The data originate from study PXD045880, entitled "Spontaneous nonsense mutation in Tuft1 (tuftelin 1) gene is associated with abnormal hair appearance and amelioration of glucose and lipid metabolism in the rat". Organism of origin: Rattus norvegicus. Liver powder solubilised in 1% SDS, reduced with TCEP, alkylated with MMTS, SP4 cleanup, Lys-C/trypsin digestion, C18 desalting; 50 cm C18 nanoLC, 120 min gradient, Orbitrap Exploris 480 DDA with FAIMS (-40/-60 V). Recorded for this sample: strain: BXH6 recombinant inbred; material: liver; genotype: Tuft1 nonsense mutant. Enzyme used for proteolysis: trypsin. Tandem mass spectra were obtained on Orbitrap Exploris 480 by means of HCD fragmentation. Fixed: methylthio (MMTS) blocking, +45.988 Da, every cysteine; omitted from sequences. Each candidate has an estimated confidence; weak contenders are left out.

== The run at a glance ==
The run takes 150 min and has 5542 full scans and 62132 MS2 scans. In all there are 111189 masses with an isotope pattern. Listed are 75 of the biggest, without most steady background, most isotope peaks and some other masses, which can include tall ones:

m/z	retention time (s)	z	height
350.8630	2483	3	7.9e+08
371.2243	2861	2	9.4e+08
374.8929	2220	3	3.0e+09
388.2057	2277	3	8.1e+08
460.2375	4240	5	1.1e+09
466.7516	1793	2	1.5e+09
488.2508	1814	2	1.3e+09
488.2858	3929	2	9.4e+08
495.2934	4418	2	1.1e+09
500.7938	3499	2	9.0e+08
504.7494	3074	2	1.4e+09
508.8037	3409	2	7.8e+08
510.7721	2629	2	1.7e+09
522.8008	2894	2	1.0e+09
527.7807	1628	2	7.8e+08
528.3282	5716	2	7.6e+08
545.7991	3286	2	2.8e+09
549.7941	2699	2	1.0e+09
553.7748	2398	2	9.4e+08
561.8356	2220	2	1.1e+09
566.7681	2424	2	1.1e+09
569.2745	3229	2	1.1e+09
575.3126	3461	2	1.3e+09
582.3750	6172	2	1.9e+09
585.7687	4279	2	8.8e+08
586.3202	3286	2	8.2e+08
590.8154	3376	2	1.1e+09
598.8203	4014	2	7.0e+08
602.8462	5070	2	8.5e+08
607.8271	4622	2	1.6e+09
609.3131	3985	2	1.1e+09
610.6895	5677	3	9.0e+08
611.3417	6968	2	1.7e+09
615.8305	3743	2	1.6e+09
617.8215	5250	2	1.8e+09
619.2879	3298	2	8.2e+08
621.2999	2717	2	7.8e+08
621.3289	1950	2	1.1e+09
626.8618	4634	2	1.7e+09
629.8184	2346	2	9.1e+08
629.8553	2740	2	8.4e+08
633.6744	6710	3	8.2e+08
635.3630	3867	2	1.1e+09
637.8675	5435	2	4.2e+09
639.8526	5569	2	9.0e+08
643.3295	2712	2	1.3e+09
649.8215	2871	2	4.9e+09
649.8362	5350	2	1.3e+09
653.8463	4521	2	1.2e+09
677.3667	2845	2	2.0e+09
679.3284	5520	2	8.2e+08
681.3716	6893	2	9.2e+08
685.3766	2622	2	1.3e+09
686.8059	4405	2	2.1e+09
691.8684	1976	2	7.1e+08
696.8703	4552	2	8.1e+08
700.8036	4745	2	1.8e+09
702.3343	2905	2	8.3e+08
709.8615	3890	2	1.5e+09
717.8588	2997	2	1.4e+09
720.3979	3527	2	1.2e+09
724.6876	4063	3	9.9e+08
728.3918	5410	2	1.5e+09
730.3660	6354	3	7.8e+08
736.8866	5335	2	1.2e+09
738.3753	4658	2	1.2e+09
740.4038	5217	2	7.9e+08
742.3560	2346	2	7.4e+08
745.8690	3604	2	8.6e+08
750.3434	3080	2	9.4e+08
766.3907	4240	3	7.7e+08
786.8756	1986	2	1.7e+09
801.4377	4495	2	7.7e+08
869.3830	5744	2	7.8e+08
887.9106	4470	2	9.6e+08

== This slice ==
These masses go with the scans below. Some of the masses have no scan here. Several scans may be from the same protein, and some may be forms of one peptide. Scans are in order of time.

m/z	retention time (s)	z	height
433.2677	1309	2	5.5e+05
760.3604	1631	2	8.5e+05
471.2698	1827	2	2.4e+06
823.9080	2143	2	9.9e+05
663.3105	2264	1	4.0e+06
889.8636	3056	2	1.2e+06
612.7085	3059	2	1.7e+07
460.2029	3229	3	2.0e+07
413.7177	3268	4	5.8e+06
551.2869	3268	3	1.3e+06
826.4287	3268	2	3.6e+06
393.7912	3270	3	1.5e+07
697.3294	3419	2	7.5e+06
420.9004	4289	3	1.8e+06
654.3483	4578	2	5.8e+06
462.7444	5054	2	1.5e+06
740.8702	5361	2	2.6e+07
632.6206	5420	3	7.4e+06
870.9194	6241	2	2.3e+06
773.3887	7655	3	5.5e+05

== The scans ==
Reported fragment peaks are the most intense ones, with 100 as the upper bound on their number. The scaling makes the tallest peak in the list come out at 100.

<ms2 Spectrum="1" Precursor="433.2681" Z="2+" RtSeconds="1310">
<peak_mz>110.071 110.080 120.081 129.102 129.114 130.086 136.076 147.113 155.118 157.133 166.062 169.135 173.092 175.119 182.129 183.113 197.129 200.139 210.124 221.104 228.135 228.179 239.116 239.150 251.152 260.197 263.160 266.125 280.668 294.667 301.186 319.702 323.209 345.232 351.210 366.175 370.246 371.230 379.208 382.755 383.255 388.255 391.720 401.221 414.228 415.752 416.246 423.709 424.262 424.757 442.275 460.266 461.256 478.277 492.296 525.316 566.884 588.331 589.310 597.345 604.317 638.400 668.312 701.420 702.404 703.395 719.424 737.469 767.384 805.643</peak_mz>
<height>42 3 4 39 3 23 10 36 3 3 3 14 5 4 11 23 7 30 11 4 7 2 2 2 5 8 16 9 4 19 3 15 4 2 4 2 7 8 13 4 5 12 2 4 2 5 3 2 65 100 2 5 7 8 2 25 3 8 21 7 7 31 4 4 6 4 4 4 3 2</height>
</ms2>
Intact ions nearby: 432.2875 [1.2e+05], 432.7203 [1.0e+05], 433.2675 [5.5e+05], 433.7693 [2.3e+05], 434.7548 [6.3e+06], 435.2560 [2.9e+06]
Fragment assignments:
y1+: 147.11
y2+: 260.20
y3+: 388.26
y4+: 525.32
y4++: 263.16
y5+: 638.40
y5++: 319.70
y6+: 737.47
b2+: 228.14
b4+: 478.28
b6+: 719.42
y1-H2O+: 129.10
y1-NH3+: 130.09
y3-H2O+: 370.25
y3-NH3+: 371.23
b2-H2O+: 210.12
b3-H2O+: 323.21
b4-H2O+: 460.27
b4-NH3+: 461.26
b5-H2O+: 588.33
b5-NH3+: 589.31
b5-H2O++: 294.67
b6-H2O++: 351.21
a2+: 200.14
prec-H2O++: 424.26
prec-NH3++: 424.76
internal LH: 251.15
internal HQ: 266.13
internal LHQ: 379.21
internal LHQL: 492.30
imm(H): 110.07
Ranking:
1. QVLHQLK (near certain)

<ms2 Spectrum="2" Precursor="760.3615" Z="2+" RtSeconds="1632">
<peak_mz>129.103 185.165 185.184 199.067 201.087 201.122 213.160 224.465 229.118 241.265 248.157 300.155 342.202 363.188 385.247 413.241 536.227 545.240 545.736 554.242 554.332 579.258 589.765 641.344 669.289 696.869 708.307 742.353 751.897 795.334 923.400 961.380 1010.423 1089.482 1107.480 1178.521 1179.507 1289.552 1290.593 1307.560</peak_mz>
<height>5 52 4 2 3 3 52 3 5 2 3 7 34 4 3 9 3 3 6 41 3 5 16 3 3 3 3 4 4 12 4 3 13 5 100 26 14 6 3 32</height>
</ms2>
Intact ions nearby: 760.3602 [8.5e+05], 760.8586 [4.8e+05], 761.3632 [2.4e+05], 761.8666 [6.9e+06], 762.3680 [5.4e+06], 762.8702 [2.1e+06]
Fragment assignments:
y3+: 363.19
y5+: 579.26
y6+: 708.31
y7+: 795.33
y8+: 923.40
y9+: 1010.42
y10+: 1107.48
y10++: 554.24
y11+: 1178.52
y11++: 589.77
y12+: 1307.56
b2+: 213.16
b3+: 342.20
b4+: 413.24
y1-H2O+: 129.10
y10-H2O+: 1089.48
y10-H2O++: 545.24
y10-NH3++: 545.74
y12-H2O+: 1289.55
a2+: 185.17
a4+: 385.25
internal EA: 201.09
internal VE-CO: 201.12
internal VE: 229.12
internal VEA: 300.16
Ranking:
1. IVEAPSQSESESEK (near certain)

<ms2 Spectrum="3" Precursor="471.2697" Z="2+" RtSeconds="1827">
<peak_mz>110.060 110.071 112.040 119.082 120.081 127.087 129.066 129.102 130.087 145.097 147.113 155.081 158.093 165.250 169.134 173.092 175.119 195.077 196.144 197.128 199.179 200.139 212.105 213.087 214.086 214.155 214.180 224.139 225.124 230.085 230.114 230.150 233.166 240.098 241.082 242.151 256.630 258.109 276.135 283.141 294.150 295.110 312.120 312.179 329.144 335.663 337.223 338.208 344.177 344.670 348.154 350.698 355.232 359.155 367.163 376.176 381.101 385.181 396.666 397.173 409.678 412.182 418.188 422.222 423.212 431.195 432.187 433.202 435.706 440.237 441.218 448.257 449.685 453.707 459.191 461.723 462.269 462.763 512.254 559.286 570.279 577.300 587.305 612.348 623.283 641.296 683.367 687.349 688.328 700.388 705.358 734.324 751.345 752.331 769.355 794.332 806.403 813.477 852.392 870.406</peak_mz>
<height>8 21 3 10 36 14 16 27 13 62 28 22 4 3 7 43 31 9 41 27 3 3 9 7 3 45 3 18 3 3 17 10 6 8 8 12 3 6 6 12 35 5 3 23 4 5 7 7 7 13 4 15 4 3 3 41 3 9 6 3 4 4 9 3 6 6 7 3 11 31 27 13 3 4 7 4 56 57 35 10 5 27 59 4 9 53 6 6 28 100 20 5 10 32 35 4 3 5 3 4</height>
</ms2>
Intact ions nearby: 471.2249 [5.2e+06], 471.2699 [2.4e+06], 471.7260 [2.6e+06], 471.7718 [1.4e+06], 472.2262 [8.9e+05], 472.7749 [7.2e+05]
Fragment assignments:
y1+: 175.12
y2+: 312.18
y3+: 440.24
y4+: 587.31
y5+: 700.39
y5++: 350.70
y6+: 813.48
b2+: 242.15
b3+: 355.23
y1-NH3+: 158.09
y3-NH3+: 423.21
y4-NH3+: 570.28
y5-NH3+: 683.37
b2-H2O+: 224.14
b2-NH3+: 225.12
b3-H2O+: 337.22
b3-NH3+: 338.21
b5-H2O+: 612.35
a2+: 214.16
prec-H2O++: 462.27
imm(H): 110.07
imm(F): 120.08
Ranking:
1. QILFQHR (near certain)
Probable second peptide in the scan: ATQEAFM[Oxidation]K, charge 2, m/z 471.22; its peaks: y1+ 147.11, b2+ 173.09, y2+ 294.15, y3+ 441.22, y4+ 512.25, y5+ 641.30, y6+ 769.36, y7+ 870.41

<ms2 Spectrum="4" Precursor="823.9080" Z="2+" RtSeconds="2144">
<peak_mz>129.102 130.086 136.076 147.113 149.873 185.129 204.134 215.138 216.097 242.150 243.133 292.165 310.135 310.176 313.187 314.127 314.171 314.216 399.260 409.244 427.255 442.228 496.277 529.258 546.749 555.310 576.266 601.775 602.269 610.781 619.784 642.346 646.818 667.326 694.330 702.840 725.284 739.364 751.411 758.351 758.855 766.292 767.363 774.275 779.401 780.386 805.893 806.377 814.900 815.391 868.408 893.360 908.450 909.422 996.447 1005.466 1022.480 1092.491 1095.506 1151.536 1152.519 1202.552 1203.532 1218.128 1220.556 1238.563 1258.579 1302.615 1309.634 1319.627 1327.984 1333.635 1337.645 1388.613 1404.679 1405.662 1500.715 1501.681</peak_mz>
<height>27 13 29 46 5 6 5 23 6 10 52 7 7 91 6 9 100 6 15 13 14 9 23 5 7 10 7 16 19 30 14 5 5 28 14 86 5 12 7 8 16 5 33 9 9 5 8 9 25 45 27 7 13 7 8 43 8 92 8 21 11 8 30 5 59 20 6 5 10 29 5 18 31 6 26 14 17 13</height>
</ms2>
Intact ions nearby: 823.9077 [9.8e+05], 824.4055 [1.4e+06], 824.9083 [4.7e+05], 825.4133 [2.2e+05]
Fragment assignments:
y1+: 147.11
y2+: 310.18
y3+: 409.24
y4+: 496.28
y6+: 739.36
y7+: 868.41
y8+: 1005.47
y9+: 1092.49
y9++: 546.75
y10+: 1220.56
y10++: 610.78
y11+: 1333.64
y11++: 667.33
y12+: 1404.68
y12++: 702.84
y13++: 767.36
b2+: 243.13
b3+: 314.17
b4+: 427.26
b5+: 555.31
b6+: 642.35
b7+: 779.40
b8+: 908.45
b9+: 1022.48
b10+: 1151.54
b10++: 576.27
b11+: 1238.56
b11++: 619.78
b12+: 1337.65
b13+: 1500.72
y1-H2O+: 129.10
y1-NH3+: 130.09
y2-H2O+: 292.17
y10-H2O+: 1202.55
y10-NH3+: 1203.53
y10-H2O++: 601.78
y10-NH3++: 602.27
y12-NH3++: 694.33
y13-H2O++: 758.35
y13-NH3++: 758.86
b12-H2O+: 1319.63
a2+: 215.14
a4+: 399.26
a7+: 751.41
a12+: 1309.63
prec-H2O++: 814.90
prec-NH3++: 815.39
internal AL: 185.13
internal QS: 216.10
internal LQ: 242.15
internal ALQ: 313.19
internal EALQ: 442.23
imm(Y): 136.08
Ranking:
1. IEALQSHENESVYK (near certain)

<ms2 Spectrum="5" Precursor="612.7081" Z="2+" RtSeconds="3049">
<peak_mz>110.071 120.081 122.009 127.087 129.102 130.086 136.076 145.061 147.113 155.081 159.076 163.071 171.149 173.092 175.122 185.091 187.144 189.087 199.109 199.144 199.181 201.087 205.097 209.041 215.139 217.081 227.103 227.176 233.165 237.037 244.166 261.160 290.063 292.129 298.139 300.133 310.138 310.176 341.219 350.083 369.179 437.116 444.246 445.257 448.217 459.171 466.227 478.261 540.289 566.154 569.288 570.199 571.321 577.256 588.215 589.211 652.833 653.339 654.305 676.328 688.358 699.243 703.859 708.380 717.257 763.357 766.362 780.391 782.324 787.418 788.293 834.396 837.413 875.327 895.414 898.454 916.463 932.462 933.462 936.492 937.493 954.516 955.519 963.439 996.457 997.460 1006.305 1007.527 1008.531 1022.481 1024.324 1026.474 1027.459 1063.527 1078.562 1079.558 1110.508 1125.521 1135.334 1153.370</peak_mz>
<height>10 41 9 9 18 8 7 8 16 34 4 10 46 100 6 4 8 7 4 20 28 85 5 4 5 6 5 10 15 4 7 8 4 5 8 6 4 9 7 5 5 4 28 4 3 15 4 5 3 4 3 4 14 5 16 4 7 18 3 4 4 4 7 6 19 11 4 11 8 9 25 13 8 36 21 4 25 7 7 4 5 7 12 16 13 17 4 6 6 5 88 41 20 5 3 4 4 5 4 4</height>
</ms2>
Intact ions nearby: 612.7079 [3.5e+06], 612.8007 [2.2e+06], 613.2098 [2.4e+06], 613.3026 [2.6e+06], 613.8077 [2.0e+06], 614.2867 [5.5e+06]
Fragment assignments:
y1+: 147.11
y2+: 310.18
y3+: 459.17
y4+: 588.22
y5+: 717.26
y6+: 788.29
y7+: 875.33
y8+: 1024.32
y9+: 1153.37
b2+: 201.09
b3+: 350.08
b4+: 437.12
y1-H2O+: 129.10
y1-NH3+: 130.09
y5-H2O+: 699.24
y8-H2O+: 1006.31
a2+: 173.09
imm(Y): 136.08
Ranking:
1. AECSAEECYK (near certain)

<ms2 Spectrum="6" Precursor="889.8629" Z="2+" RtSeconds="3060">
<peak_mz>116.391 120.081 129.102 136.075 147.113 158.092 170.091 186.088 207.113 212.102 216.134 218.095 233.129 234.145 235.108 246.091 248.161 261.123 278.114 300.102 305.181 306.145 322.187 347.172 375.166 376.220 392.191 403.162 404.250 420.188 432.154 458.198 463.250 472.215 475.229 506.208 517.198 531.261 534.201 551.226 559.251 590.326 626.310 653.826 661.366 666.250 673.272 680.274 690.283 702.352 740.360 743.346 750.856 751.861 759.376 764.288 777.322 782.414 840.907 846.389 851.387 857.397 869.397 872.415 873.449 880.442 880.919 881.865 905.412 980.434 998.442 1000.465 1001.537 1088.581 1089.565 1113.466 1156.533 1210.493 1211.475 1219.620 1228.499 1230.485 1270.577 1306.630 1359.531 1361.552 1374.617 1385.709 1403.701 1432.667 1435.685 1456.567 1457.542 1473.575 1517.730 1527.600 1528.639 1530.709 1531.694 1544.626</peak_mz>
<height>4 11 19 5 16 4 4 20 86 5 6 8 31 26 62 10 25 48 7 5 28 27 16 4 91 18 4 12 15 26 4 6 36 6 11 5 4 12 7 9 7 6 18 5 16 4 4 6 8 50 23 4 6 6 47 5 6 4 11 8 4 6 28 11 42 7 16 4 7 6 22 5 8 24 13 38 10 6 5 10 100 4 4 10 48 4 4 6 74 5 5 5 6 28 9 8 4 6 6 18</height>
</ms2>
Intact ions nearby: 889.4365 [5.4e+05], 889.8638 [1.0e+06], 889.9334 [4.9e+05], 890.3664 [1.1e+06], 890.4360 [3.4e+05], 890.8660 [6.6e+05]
Fragment assignments:
y1+: 147.11
y2+: 234.15
y3+: 305.18
y4+: 376.22
y5+: 463.25
y6+: 626.31
y7+: 740.36
y8+: 869.40
y9+: 998.44
y10+: 1113.47
y11+: 1228.50
y12+: 1359.53
y12++: 680.27
y13+: 1473.58
y14+: 1544.63
b2+: 235.11
b3+: 306.15
b4+: 420.19
b5+: 551.23
b6+: 666.25
y1-H2O+: 129.10
y2-H2O+: 216.13
y8-H2O+: 851.39
y9-H2O+: 980.43
y11-H2O+: 1210.49
y11-NH3+: 1211.48
y13-NH3+: 1456.57
y14-NH3+: 1527.60
y14-NH3++: 764.29
b4-NH3+: 403.16
b5-NH3+: 534.20
a2+: 207.11
a4+: 392.19
internal AN-CO: 158.09
internal AN: 186.09
internal NM-CO: 218.10
internal NM: 246.09
internal NY: 278.11
internal ANMD: 432.15
imm(F): 120.08
imm(Y): 136.08
Ranking:
1. SFANMDDEENYSAASK (near certain)

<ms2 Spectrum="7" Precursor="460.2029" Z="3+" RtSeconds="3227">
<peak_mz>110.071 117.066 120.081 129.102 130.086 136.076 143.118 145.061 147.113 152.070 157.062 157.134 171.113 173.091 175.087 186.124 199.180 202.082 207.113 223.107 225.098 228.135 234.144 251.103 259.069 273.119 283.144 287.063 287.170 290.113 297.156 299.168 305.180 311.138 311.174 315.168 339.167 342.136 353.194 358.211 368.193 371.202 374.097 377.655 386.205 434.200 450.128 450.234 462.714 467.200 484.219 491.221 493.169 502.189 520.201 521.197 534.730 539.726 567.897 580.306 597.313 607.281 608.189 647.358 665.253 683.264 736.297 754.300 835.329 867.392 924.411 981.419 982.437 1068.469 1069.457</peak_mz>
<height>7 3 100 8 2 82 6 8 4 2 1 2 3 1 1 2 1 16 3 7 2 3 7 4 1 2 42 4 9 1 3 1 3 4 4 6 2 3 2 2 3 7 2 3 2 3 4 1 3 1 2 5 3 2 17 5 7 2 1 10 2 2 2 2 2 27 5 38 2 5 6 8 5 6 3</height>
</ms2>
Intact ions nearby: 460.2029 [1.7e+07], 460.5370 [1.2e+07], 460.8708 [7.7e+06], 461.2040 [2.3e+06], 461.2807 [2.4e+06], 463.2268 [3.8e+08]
Fragment assignments:
y1+: 147.11
y2+: 234.14
y3+: 371.20
y4+: 520.20
y5+: 683.26
y5++: 342.14
y6+: 754.30
y6++: 377.66
y7+: 867.39
y7++: 434.20
y8+: 924.41
y8++: 462.71
y9+: 981.42
y9++: 491.22
y10+: 1068.47
y10++: 534.73
b2+: 311.14
y1-H2O+: 129.10
y1-NH3+: 130.09
y3-H2O+: 353.19
y4-H2O+: 502.19
y5-H2O+: 665.25
y6-H2O+: 736.30
b6-H2O+: 607.28
a2+: 283.14
internal SG-CO: 117.07
internal GL-CO: 143.12
internal SG: 145.06
internal GL: 171.11
internal SGG: 202.08
internal YS-CO: 223.11
internal HS: 225.10
internal GGL: 228.14
internal YS: 251.10
internal CH-CO: 259.07
internal CH: 287.06
internal SGGL: 315.17
internal CHS: 374.10
internal YCH: 450.13
imm(H): 110.07
imm(F): 120.08
imm(Y): 136.08
Ranking:
1. FYSGGLAYCHSK (near certain)

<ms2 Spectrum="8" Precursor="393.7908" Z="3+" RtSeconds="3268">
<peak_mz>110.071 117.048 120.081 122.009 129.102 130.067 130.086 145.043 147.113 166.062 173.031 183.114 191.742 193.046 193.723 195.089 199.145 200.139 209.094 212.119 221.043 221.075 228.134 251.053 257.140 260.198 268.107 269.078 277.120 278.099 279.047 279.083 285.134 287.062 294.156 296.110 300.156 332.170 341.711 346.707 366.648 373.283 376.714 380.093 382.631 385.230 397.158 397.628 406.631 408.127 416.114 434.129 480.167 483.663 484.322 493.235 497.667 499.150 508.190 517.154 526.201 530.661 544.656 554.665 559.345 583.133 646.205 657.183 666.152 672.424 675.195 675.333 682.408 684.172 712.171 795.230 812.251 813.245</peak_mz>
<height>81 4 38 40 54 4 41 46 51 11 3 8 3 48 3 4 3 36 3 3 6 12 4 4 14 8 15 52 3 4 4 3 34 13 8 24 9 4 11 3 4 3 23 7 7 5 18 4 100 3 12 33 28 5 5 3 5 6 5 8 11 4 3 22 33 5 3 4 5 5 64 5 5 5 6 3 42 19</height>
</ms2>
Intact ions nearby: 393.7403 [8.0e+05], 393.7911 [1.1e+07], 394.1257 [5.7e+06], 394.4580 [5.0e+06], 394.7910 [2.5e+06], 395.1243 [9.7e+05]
Fragment assignments:
y1+: 147.11
y2+: 296.11
y3+: 397.16
y4+: 526.20
y5+: 675.20
y6+: 812.25
y6++: 406.63
y7++: 480.17
y8++: 554.67
b2+: 221.04
y1-H2O+: 129.10
y1-NH3+: 130.09
y2-H2O+: 278.10
y2-NH3+: 279.08
y4-H2O+: 508.19
y5-H2O+: 657.18
y6-NH3+: 795.23
y6-H2O++: 397.63
a2+: 193.05
internal TC: 251.05
internal FH-CO: 257.14
internal CE: 279.05
internal FH: 285.13
internal HC: 287.06
internal CET: 380.09
internal CFH: 434.13
internal HCET: 517.15
internal CFHC: 583.13
imm(H): 110.07
imm(F): 120.08
Ranking:
1. ACFHCETCK (near certain)

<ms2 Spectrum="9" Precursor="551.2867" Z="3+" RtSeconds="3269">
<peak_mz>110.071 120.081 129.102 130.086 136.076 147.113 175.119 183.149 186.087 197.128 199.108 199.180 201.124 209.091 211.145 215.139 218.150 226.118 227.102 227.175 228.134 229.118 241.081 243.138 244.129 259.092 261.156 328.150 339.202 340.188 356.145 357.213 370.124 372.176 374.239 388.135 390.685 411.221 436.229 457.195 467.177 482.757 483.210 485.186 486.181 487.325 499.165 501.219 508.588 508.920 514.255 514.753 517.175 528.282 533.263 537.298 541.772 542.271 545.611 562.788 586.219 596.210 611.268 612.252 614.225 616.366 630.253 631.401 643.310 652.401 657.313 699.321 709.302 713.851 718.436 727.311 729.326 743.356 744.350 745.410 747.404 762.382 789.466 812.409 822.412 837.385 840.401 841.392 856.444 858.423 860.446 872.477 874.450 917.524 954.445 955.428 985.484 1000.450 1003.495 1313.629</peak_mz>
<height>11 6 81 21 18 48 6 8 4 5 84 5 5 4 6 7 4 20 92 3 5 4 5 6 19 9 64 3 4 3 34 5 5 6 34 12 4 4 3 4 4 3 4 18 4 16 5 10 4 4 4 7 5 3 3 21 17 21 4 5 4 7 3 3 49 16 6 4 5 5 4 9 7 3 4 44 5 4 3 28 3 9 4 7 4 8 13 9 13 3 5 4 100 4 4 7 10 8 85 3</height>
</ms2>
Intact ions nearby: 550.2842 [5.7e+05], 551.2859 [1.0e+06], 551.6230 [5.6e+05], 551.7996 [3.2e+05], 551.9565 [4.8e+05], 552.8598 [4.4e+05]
Fragment assignments:
y1+: 147.11
y2+: 218.15
y4+: 528.28
y5+: 643.31
y6++: 390.69
y7+: 837.39
y8+: 1000.45
y11+: 1313.63
y11++: 657.31
y12++: 713.85
y13++: 762.38
y13+++: 508.59
b6+: 652.40
b8+: 872.48
b10++: 562.79
y1-H2O+: 129.10
y1-NH3+: 130.09
y2-NH3+: 201.12
b5-H2O++: 261.16
prec-NH3+++: 545.61
imm(H): 110.07
imm(F): 120.08
imm(Y): 136.08
y13+++ isotope: 508.92
Ranking:
1. KPLEALYGHDYFAK (near certain)

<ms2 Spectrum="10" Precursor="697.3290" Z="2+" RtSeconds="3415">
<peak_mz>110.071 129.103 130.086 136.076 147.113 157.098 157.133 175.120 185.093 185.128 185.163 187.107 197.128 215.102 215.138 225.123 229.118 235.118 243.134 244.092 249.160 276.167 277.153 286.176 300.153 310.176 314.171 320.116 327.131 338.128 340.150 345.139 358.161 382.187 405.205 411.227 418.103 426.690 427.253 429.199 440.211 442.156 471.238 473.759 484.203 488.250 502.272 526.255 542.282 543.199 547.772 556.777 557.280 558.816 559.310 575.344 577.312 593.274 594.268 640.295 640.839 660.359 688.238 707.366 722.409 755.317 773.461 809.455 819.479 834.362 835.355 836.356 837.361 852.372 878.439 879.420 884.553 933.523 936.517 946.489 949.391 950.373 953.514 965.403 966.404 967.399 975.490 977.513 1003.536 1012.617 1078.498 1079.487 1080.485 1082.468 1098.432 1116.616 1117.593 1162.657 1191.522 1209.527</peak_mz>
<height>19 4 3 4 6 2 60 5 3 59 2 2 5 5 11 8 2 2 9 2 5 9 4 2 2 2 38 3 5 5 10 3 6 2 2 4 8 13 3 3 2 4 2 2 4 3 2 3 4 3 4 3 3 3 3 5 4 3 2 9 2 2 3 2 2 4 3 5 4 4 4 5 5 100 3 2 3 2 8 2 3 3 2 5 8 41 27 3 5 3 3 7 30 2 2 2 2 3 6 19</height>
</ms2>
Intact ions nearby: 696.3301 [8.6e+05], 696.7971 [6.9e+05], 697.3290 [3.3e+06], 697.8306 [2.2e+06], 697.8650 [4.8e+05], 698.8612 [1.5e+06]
Fragment assignments:
y1+: 147.11
y2+: 310.18
y3+: 411.23
y4+: 526.26
y5+: 640.30
y6+: 755.32
y7+: 852.37
y7++: 426.69
y8+: 967.40
y8++: 484.20
y9+: 1080.49
y10+: 1209.53
b2+: 185.13
b3+: 314.17
b4+: 427.25
b5+: 542.28
y1-H2O+: 129.10
y1-NH3+: 130.09
y7-H2O+: 834.36
y7-NH3+: 835.36
y8-H2O+: 949.39
y8-NH3+: 950.37
y10-H2O+: 1191.52
b9-NH3+: 966.40
a2+: 157.13
a3+: 286.18
internal LE-CO: 215.14
internal LE-H2O: 225.12
internal LD: 229.12
internal LE: 243.13
internal PDN: 327.13
internal ELD-H2O: 340.15
internal ELD: 358.16
internal DPDN: 442.16
imm(Y): 136.08
Ranking:
1. ALELDPDNDTYK (near certain)

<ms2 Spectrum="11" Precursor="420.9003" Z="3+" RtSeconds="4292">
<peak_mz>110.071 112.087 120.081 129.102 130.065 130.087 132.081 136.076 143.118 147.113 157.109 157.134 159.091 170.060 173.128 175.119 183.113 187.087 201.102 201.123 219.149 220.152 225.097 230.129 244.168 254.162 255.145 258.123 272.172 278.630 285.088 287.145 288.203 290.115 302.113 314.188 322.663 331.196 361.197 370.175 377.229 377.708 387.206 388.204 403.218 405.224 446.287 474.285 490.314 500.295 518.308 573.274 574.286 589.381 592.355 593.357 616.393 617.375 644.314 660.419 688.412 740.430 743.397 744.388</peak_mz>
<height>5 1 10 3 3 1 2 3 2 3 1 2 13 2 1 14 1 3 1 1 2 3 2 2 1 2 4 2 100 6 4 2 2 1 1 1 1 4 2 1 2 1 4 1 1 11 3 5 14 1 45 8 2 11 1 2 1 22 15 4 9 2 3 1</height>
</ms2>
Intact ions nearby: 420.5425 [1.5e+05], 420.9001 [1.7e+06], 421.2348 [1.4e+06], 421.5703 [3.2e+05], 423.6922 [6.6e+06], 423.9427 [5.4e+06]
Fragment assignments:
y1+: 175.12
y2+: 272.17
y4+: 573.27
y4++: 287.15
y5+: 644.31
y5++: 322.66
b3+: 405.22
b4+: 518.31
b5+: 617.38
b6+: 688.41
y1-H2O+: 157.11
y2-H2O+: 254.16
y2-NH3+: 255.15
y3-NH3+: 370.18
y4-NH3++: 278.63
b3-NH3+: 388.20
b4-H2O+: 500.30
a3+: 377.23
a4+: 490.31
a5+: 589.38
a6+: 660.42
internal AW-CO: 230.13
internal AW: 258.12
internal WD: 302.11
imm(R-NH3): 112.09
imm(F): 120.08
imm(W): 159.09
Ranking:
1. RFTLVAWDPR (near certain)

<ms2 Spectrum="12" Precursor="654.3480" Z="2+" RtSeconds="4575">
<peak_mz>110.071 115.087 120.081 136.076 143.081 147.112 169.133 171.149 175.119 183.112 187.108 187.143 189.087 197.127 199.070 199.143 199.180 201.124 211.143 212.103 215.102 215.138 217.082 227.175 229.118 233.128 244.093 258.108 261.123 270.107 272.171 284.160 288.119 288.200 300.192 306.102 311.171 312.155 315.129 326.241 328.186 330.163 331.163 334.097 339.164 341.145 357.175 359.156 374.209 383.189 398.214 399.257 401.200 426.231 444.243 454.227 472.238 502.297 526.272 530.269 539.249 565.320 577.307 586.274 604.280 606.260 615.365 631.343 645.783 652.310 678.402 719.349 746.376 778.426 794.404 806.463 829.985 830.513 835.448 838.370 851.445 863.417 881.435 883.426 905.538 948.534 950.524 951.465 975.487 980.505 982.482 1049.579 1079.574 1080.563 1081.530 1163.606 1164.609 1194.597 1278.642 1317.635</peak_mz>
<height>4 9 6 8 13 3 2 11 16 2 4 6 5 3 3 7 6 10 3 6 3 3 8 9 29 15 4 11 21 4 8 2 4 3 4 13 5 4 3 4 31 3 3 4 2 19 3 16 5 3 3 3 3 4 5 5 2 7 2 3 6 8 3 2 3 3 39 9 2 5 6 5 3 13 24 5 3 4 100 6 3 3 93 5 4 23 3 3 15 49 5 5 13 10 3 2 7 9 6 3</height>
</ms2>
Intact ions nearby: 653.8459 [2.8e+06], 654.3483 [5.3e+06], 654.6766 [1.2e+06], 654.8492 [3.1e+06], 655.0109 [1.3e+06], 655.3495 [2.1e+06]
Fragment assignments:
y1+: 175.12
y4+: 502.30
y5+: 631.34
y6+: 794.40
y7+: 881.44
y8+: 980.51
y9+: 1079.57
y10+: 1194.60
b2+: 229.12
b3+: 328.19
y7-H2O+: 863.42
a2+: 201.12
a3+: 300.19
internal DVVS: 401.20
imm(Y): 136.08
Ranking:
1. LDVVSYEEVVR (near certain)
Probable second peptide in the scan: AADTIGYPVMIR, charge 2, m/z 653.84; its peaks: b2+ 143.08, b3+ 258.11, y2+ 288.20, b4+ 359.16, b5+ 472.24, y5+ 615.37, y6+ 778.43, y7+ 835.45, y8+ 948.53, y9+ 1049.58, y10+ 1164.61

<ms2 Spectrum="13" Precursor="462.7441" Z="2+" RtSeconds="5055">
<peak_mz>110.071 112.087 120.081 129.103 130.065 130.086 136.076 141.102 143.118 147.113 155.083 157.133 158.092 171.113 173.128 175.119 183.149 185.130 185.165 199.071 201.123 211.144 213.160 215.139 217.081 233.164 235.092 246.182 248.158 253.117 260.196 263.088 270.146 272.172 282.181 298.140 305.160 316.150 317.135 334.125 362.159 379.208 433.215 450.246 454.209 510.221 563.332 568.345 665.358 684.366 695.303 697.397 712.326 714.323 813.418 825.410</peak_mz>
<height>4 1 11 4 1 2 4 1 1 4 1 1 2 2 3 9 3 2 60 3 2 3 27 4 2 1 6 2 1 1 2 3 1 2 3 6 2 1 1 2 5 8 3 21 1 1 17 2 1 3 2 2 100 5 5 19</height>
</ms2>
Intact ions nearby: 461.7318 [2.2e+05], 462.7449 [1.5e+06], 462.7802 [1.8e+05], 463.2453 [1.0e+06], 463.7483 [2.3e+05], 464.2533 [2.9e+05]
Fragment assignments:
y1+: 175.12
y3+: 379.21
y4+: 450.25
y5+: 563.33
y6+: 712.33
y7+: 825.41
b2+: 213.16
b3+: 362.16
y1-NH3+: 158.09
y2-NH3+: 305.16
y4-NH3+: 433.22
y6-NH3+: 695.30
a2+: 185.17
internal LA-CO: 157.13
internal LA: 185.13
internal LC-CO: 235.09
internal LC: 263.09
internal CLA: 334.13
imm(R-NH3): 112.09
imm(F): 120.08
Ranking:
1. VLCLAGFR (near certain)

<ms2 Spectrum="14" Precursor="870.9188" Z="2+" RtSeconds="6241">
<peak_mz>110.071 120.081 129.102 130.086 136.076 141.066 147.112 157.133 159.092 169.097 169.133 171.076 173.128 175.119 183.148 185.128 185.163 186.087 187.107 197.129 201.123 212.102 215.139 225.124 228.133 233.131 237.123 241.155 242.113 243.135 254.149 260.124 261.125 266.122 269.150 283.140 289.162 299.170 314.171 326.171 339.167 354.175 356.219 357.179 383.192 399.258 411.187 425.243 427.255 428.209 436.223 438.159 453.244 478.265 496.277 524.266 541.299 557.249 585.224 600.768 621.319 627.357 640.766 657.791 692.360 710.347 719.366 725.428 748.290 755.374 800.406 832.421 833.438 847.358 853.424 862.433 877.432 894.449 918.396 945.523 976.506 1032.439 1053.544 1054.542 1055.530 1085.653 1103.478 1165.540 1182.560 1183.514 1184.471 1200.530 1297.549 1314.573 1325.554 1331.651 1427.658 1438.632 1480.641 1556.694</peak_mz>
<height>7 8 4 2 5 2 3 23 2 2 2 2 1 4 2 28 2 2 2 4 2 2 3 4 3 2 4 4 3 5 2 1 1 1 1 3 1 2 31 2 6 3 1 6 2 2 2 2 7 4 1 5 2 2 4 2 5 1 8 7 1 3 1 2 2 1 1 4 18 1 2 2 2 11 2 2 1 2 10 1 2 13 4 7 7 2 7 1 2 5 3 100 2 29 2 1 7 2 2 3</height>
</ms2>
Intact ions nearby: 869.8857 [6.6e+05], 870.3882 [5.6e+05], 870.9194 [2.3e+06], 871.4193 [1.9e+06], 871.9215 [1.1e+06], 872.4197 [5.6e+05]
Fragment assignments:
y1+: 175.12
y2+: 289.16
y3+: 438.16
y4+: 585.22
y5+: 748.29
y6+: 847.36
y7+: 918.40
y8+: 1032.44
y9+: 1103.48
y10+: 1200.53
y10++: 600.77
y11+: 1314.57
y11++: 657.79
y12+: 1427.66
y13+: 1556.69
b2+: 185.13
b3+: 314.17
b4+: 427.26
b5+: 541.30
y11-NH3+: 1297.55
b5-NH3+: 524.27
b6-NH3+: 621.32
b7-NH3+: 692.36
b10-NH3+: 976.51
a2+: 157.13
a4+: 399.26
internal PA: 169.10
internal AN: 186.09
internal NP: 212.10
internal IE-CO: 215.14
internal IE-H2O: 225.12
internal LN: 228.13
internal IE: 243.14
internal NPA: 283.14
internal ELN-H2O: 339.17
internal PANA: 354.18
internal IEL: 356.22
internal ELN: 357.18
internal PANAV: 453.24
imm(F): 120.08
imm(Y): 136.08
Ranking:
1. AIELNPANAVYFCNR (near certain)

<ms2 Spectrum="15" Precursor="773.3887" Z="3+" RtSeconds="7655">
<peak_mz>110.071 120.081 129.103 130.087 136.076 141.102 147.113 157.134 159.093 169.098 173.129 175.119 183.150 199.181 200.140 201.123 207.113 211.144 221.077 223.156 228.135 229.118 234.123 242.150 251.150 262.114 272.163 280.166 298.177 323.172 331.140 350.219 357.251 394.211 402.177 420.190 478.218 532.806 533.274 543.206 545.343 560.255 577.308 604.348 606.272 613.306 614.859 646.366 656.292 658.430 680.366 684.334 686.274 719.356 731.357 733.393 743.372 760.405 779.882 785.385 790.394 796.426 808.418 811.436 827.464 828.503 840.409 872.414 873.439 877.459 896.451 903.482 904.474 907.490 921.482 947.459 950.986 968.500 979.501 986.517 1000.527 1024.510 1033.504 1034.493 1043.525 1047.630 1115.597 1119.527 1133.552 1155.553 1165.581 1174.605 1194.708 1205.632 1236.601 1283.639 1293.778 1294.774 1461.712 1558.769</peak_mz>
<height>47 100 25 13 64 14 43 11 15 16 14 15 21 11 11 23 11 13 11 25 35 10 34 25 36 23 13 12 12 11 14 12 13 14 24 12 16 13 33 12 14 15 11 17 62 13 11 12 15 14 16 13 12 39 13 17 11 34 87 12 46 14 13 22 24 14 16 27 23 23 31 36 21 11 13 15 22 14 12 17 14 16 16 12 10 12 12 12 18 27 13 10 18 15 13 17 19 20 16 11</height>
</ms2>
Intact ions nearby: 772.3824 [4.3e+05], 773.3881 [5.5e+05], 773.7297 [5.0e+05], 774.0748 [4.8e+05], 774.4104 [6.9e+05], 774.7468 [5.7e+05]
Fragment assignments:
y1+: 147.11
y4+: 478.22
y6+: 606.27
y7+: 719.36
y8+: 790.39
y9+: 903.48
y11+: 1165.58
y12+: 1236.60
y14+: 1461.71
y14++: 731.36
y15+: 1558.77
y15++: 779.88
b2+: 262.11
b4+: 420.19
b5+: 533.27
b6+: 646.37
b7+: 760.41
y1-H2O+: 129.10
y1-NH3+: 130.09
b3-H2O+: 331.14
b4-H2O+: 402.18
b7-NH3+: 743.37
b8-NH3+: 840.41
a2+: 234.12
internal AIG: 242.15
internal SAI: 272.16
internal PPQ: 323.17
internal PPQA: 394.21
internal PPQAC: 543.21
internal PPQACI: 656.29
imm(F): 120.08
Ranking:
1. NFSAIINPPQACILAIGASEDK (near certain)

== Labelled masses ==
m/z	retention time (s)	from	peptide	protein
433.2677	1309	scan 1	QVLHQLK	Zw10
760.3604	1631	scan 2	IVEAPSQSESESEK	Mpdz
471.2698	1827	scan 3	QILFQHR	Ufl1
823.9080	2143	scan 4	IEALQSHENESVYK	Kpna2
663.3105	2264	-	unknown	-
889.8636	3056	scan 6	SFANMDDEENYSAASK	Zw10
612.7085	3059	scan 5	AECSAEECYK	Me1
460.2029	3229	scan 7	FYSGGLAYCHSK	Rdh11
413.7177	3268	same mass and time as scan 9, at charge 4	KPLEALYGHDYFAK	Bphl
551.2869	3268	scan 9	KPLEALYGHDYFAK	Bphl
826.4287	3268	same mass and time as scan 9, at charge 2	KPLEALYGHDYFAK	Bphl
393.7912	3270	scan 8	ACFHCETCK	Lasp1
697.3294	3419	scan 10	ALELDPDNDTYK	Sgta
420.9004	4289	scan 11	RFTLVAWDPR	Bphl
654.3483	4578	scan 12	LDVVSYEEVVR	Mpp1
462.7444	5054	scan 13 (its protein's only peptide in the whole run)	VLCLAGFR	Ovca2 (rests on one peptide)
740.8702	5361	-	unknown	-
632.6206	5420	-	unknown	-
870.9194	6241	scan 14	AIELNPANAVYFCNR	Sgta
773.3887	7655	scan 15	NFSAIINPPQACILAIGASEDK	Dlat

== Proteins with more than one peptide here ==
- Scans 1 and 6: 2 peptides of Centromere/kinetochore protein zw10 homolog (Zw10, Q4V8C2). These scans cover residues 607-622 and 626-632 of its 777 residues.
- Scans 9 and 11: 2 peptides of Biphenyl hydrolase like (Bphl, F7FBS0). These scans cover residues 88-97 and 191-204 of its 302 residues.
- Scans 10 and 14: 2 peptides of Small glutamine-rich tetratricopeptide repeat-containing protein alpha (Sgta, O70593). These scans cover residues 117-131 and 185-196 of its 314 residues.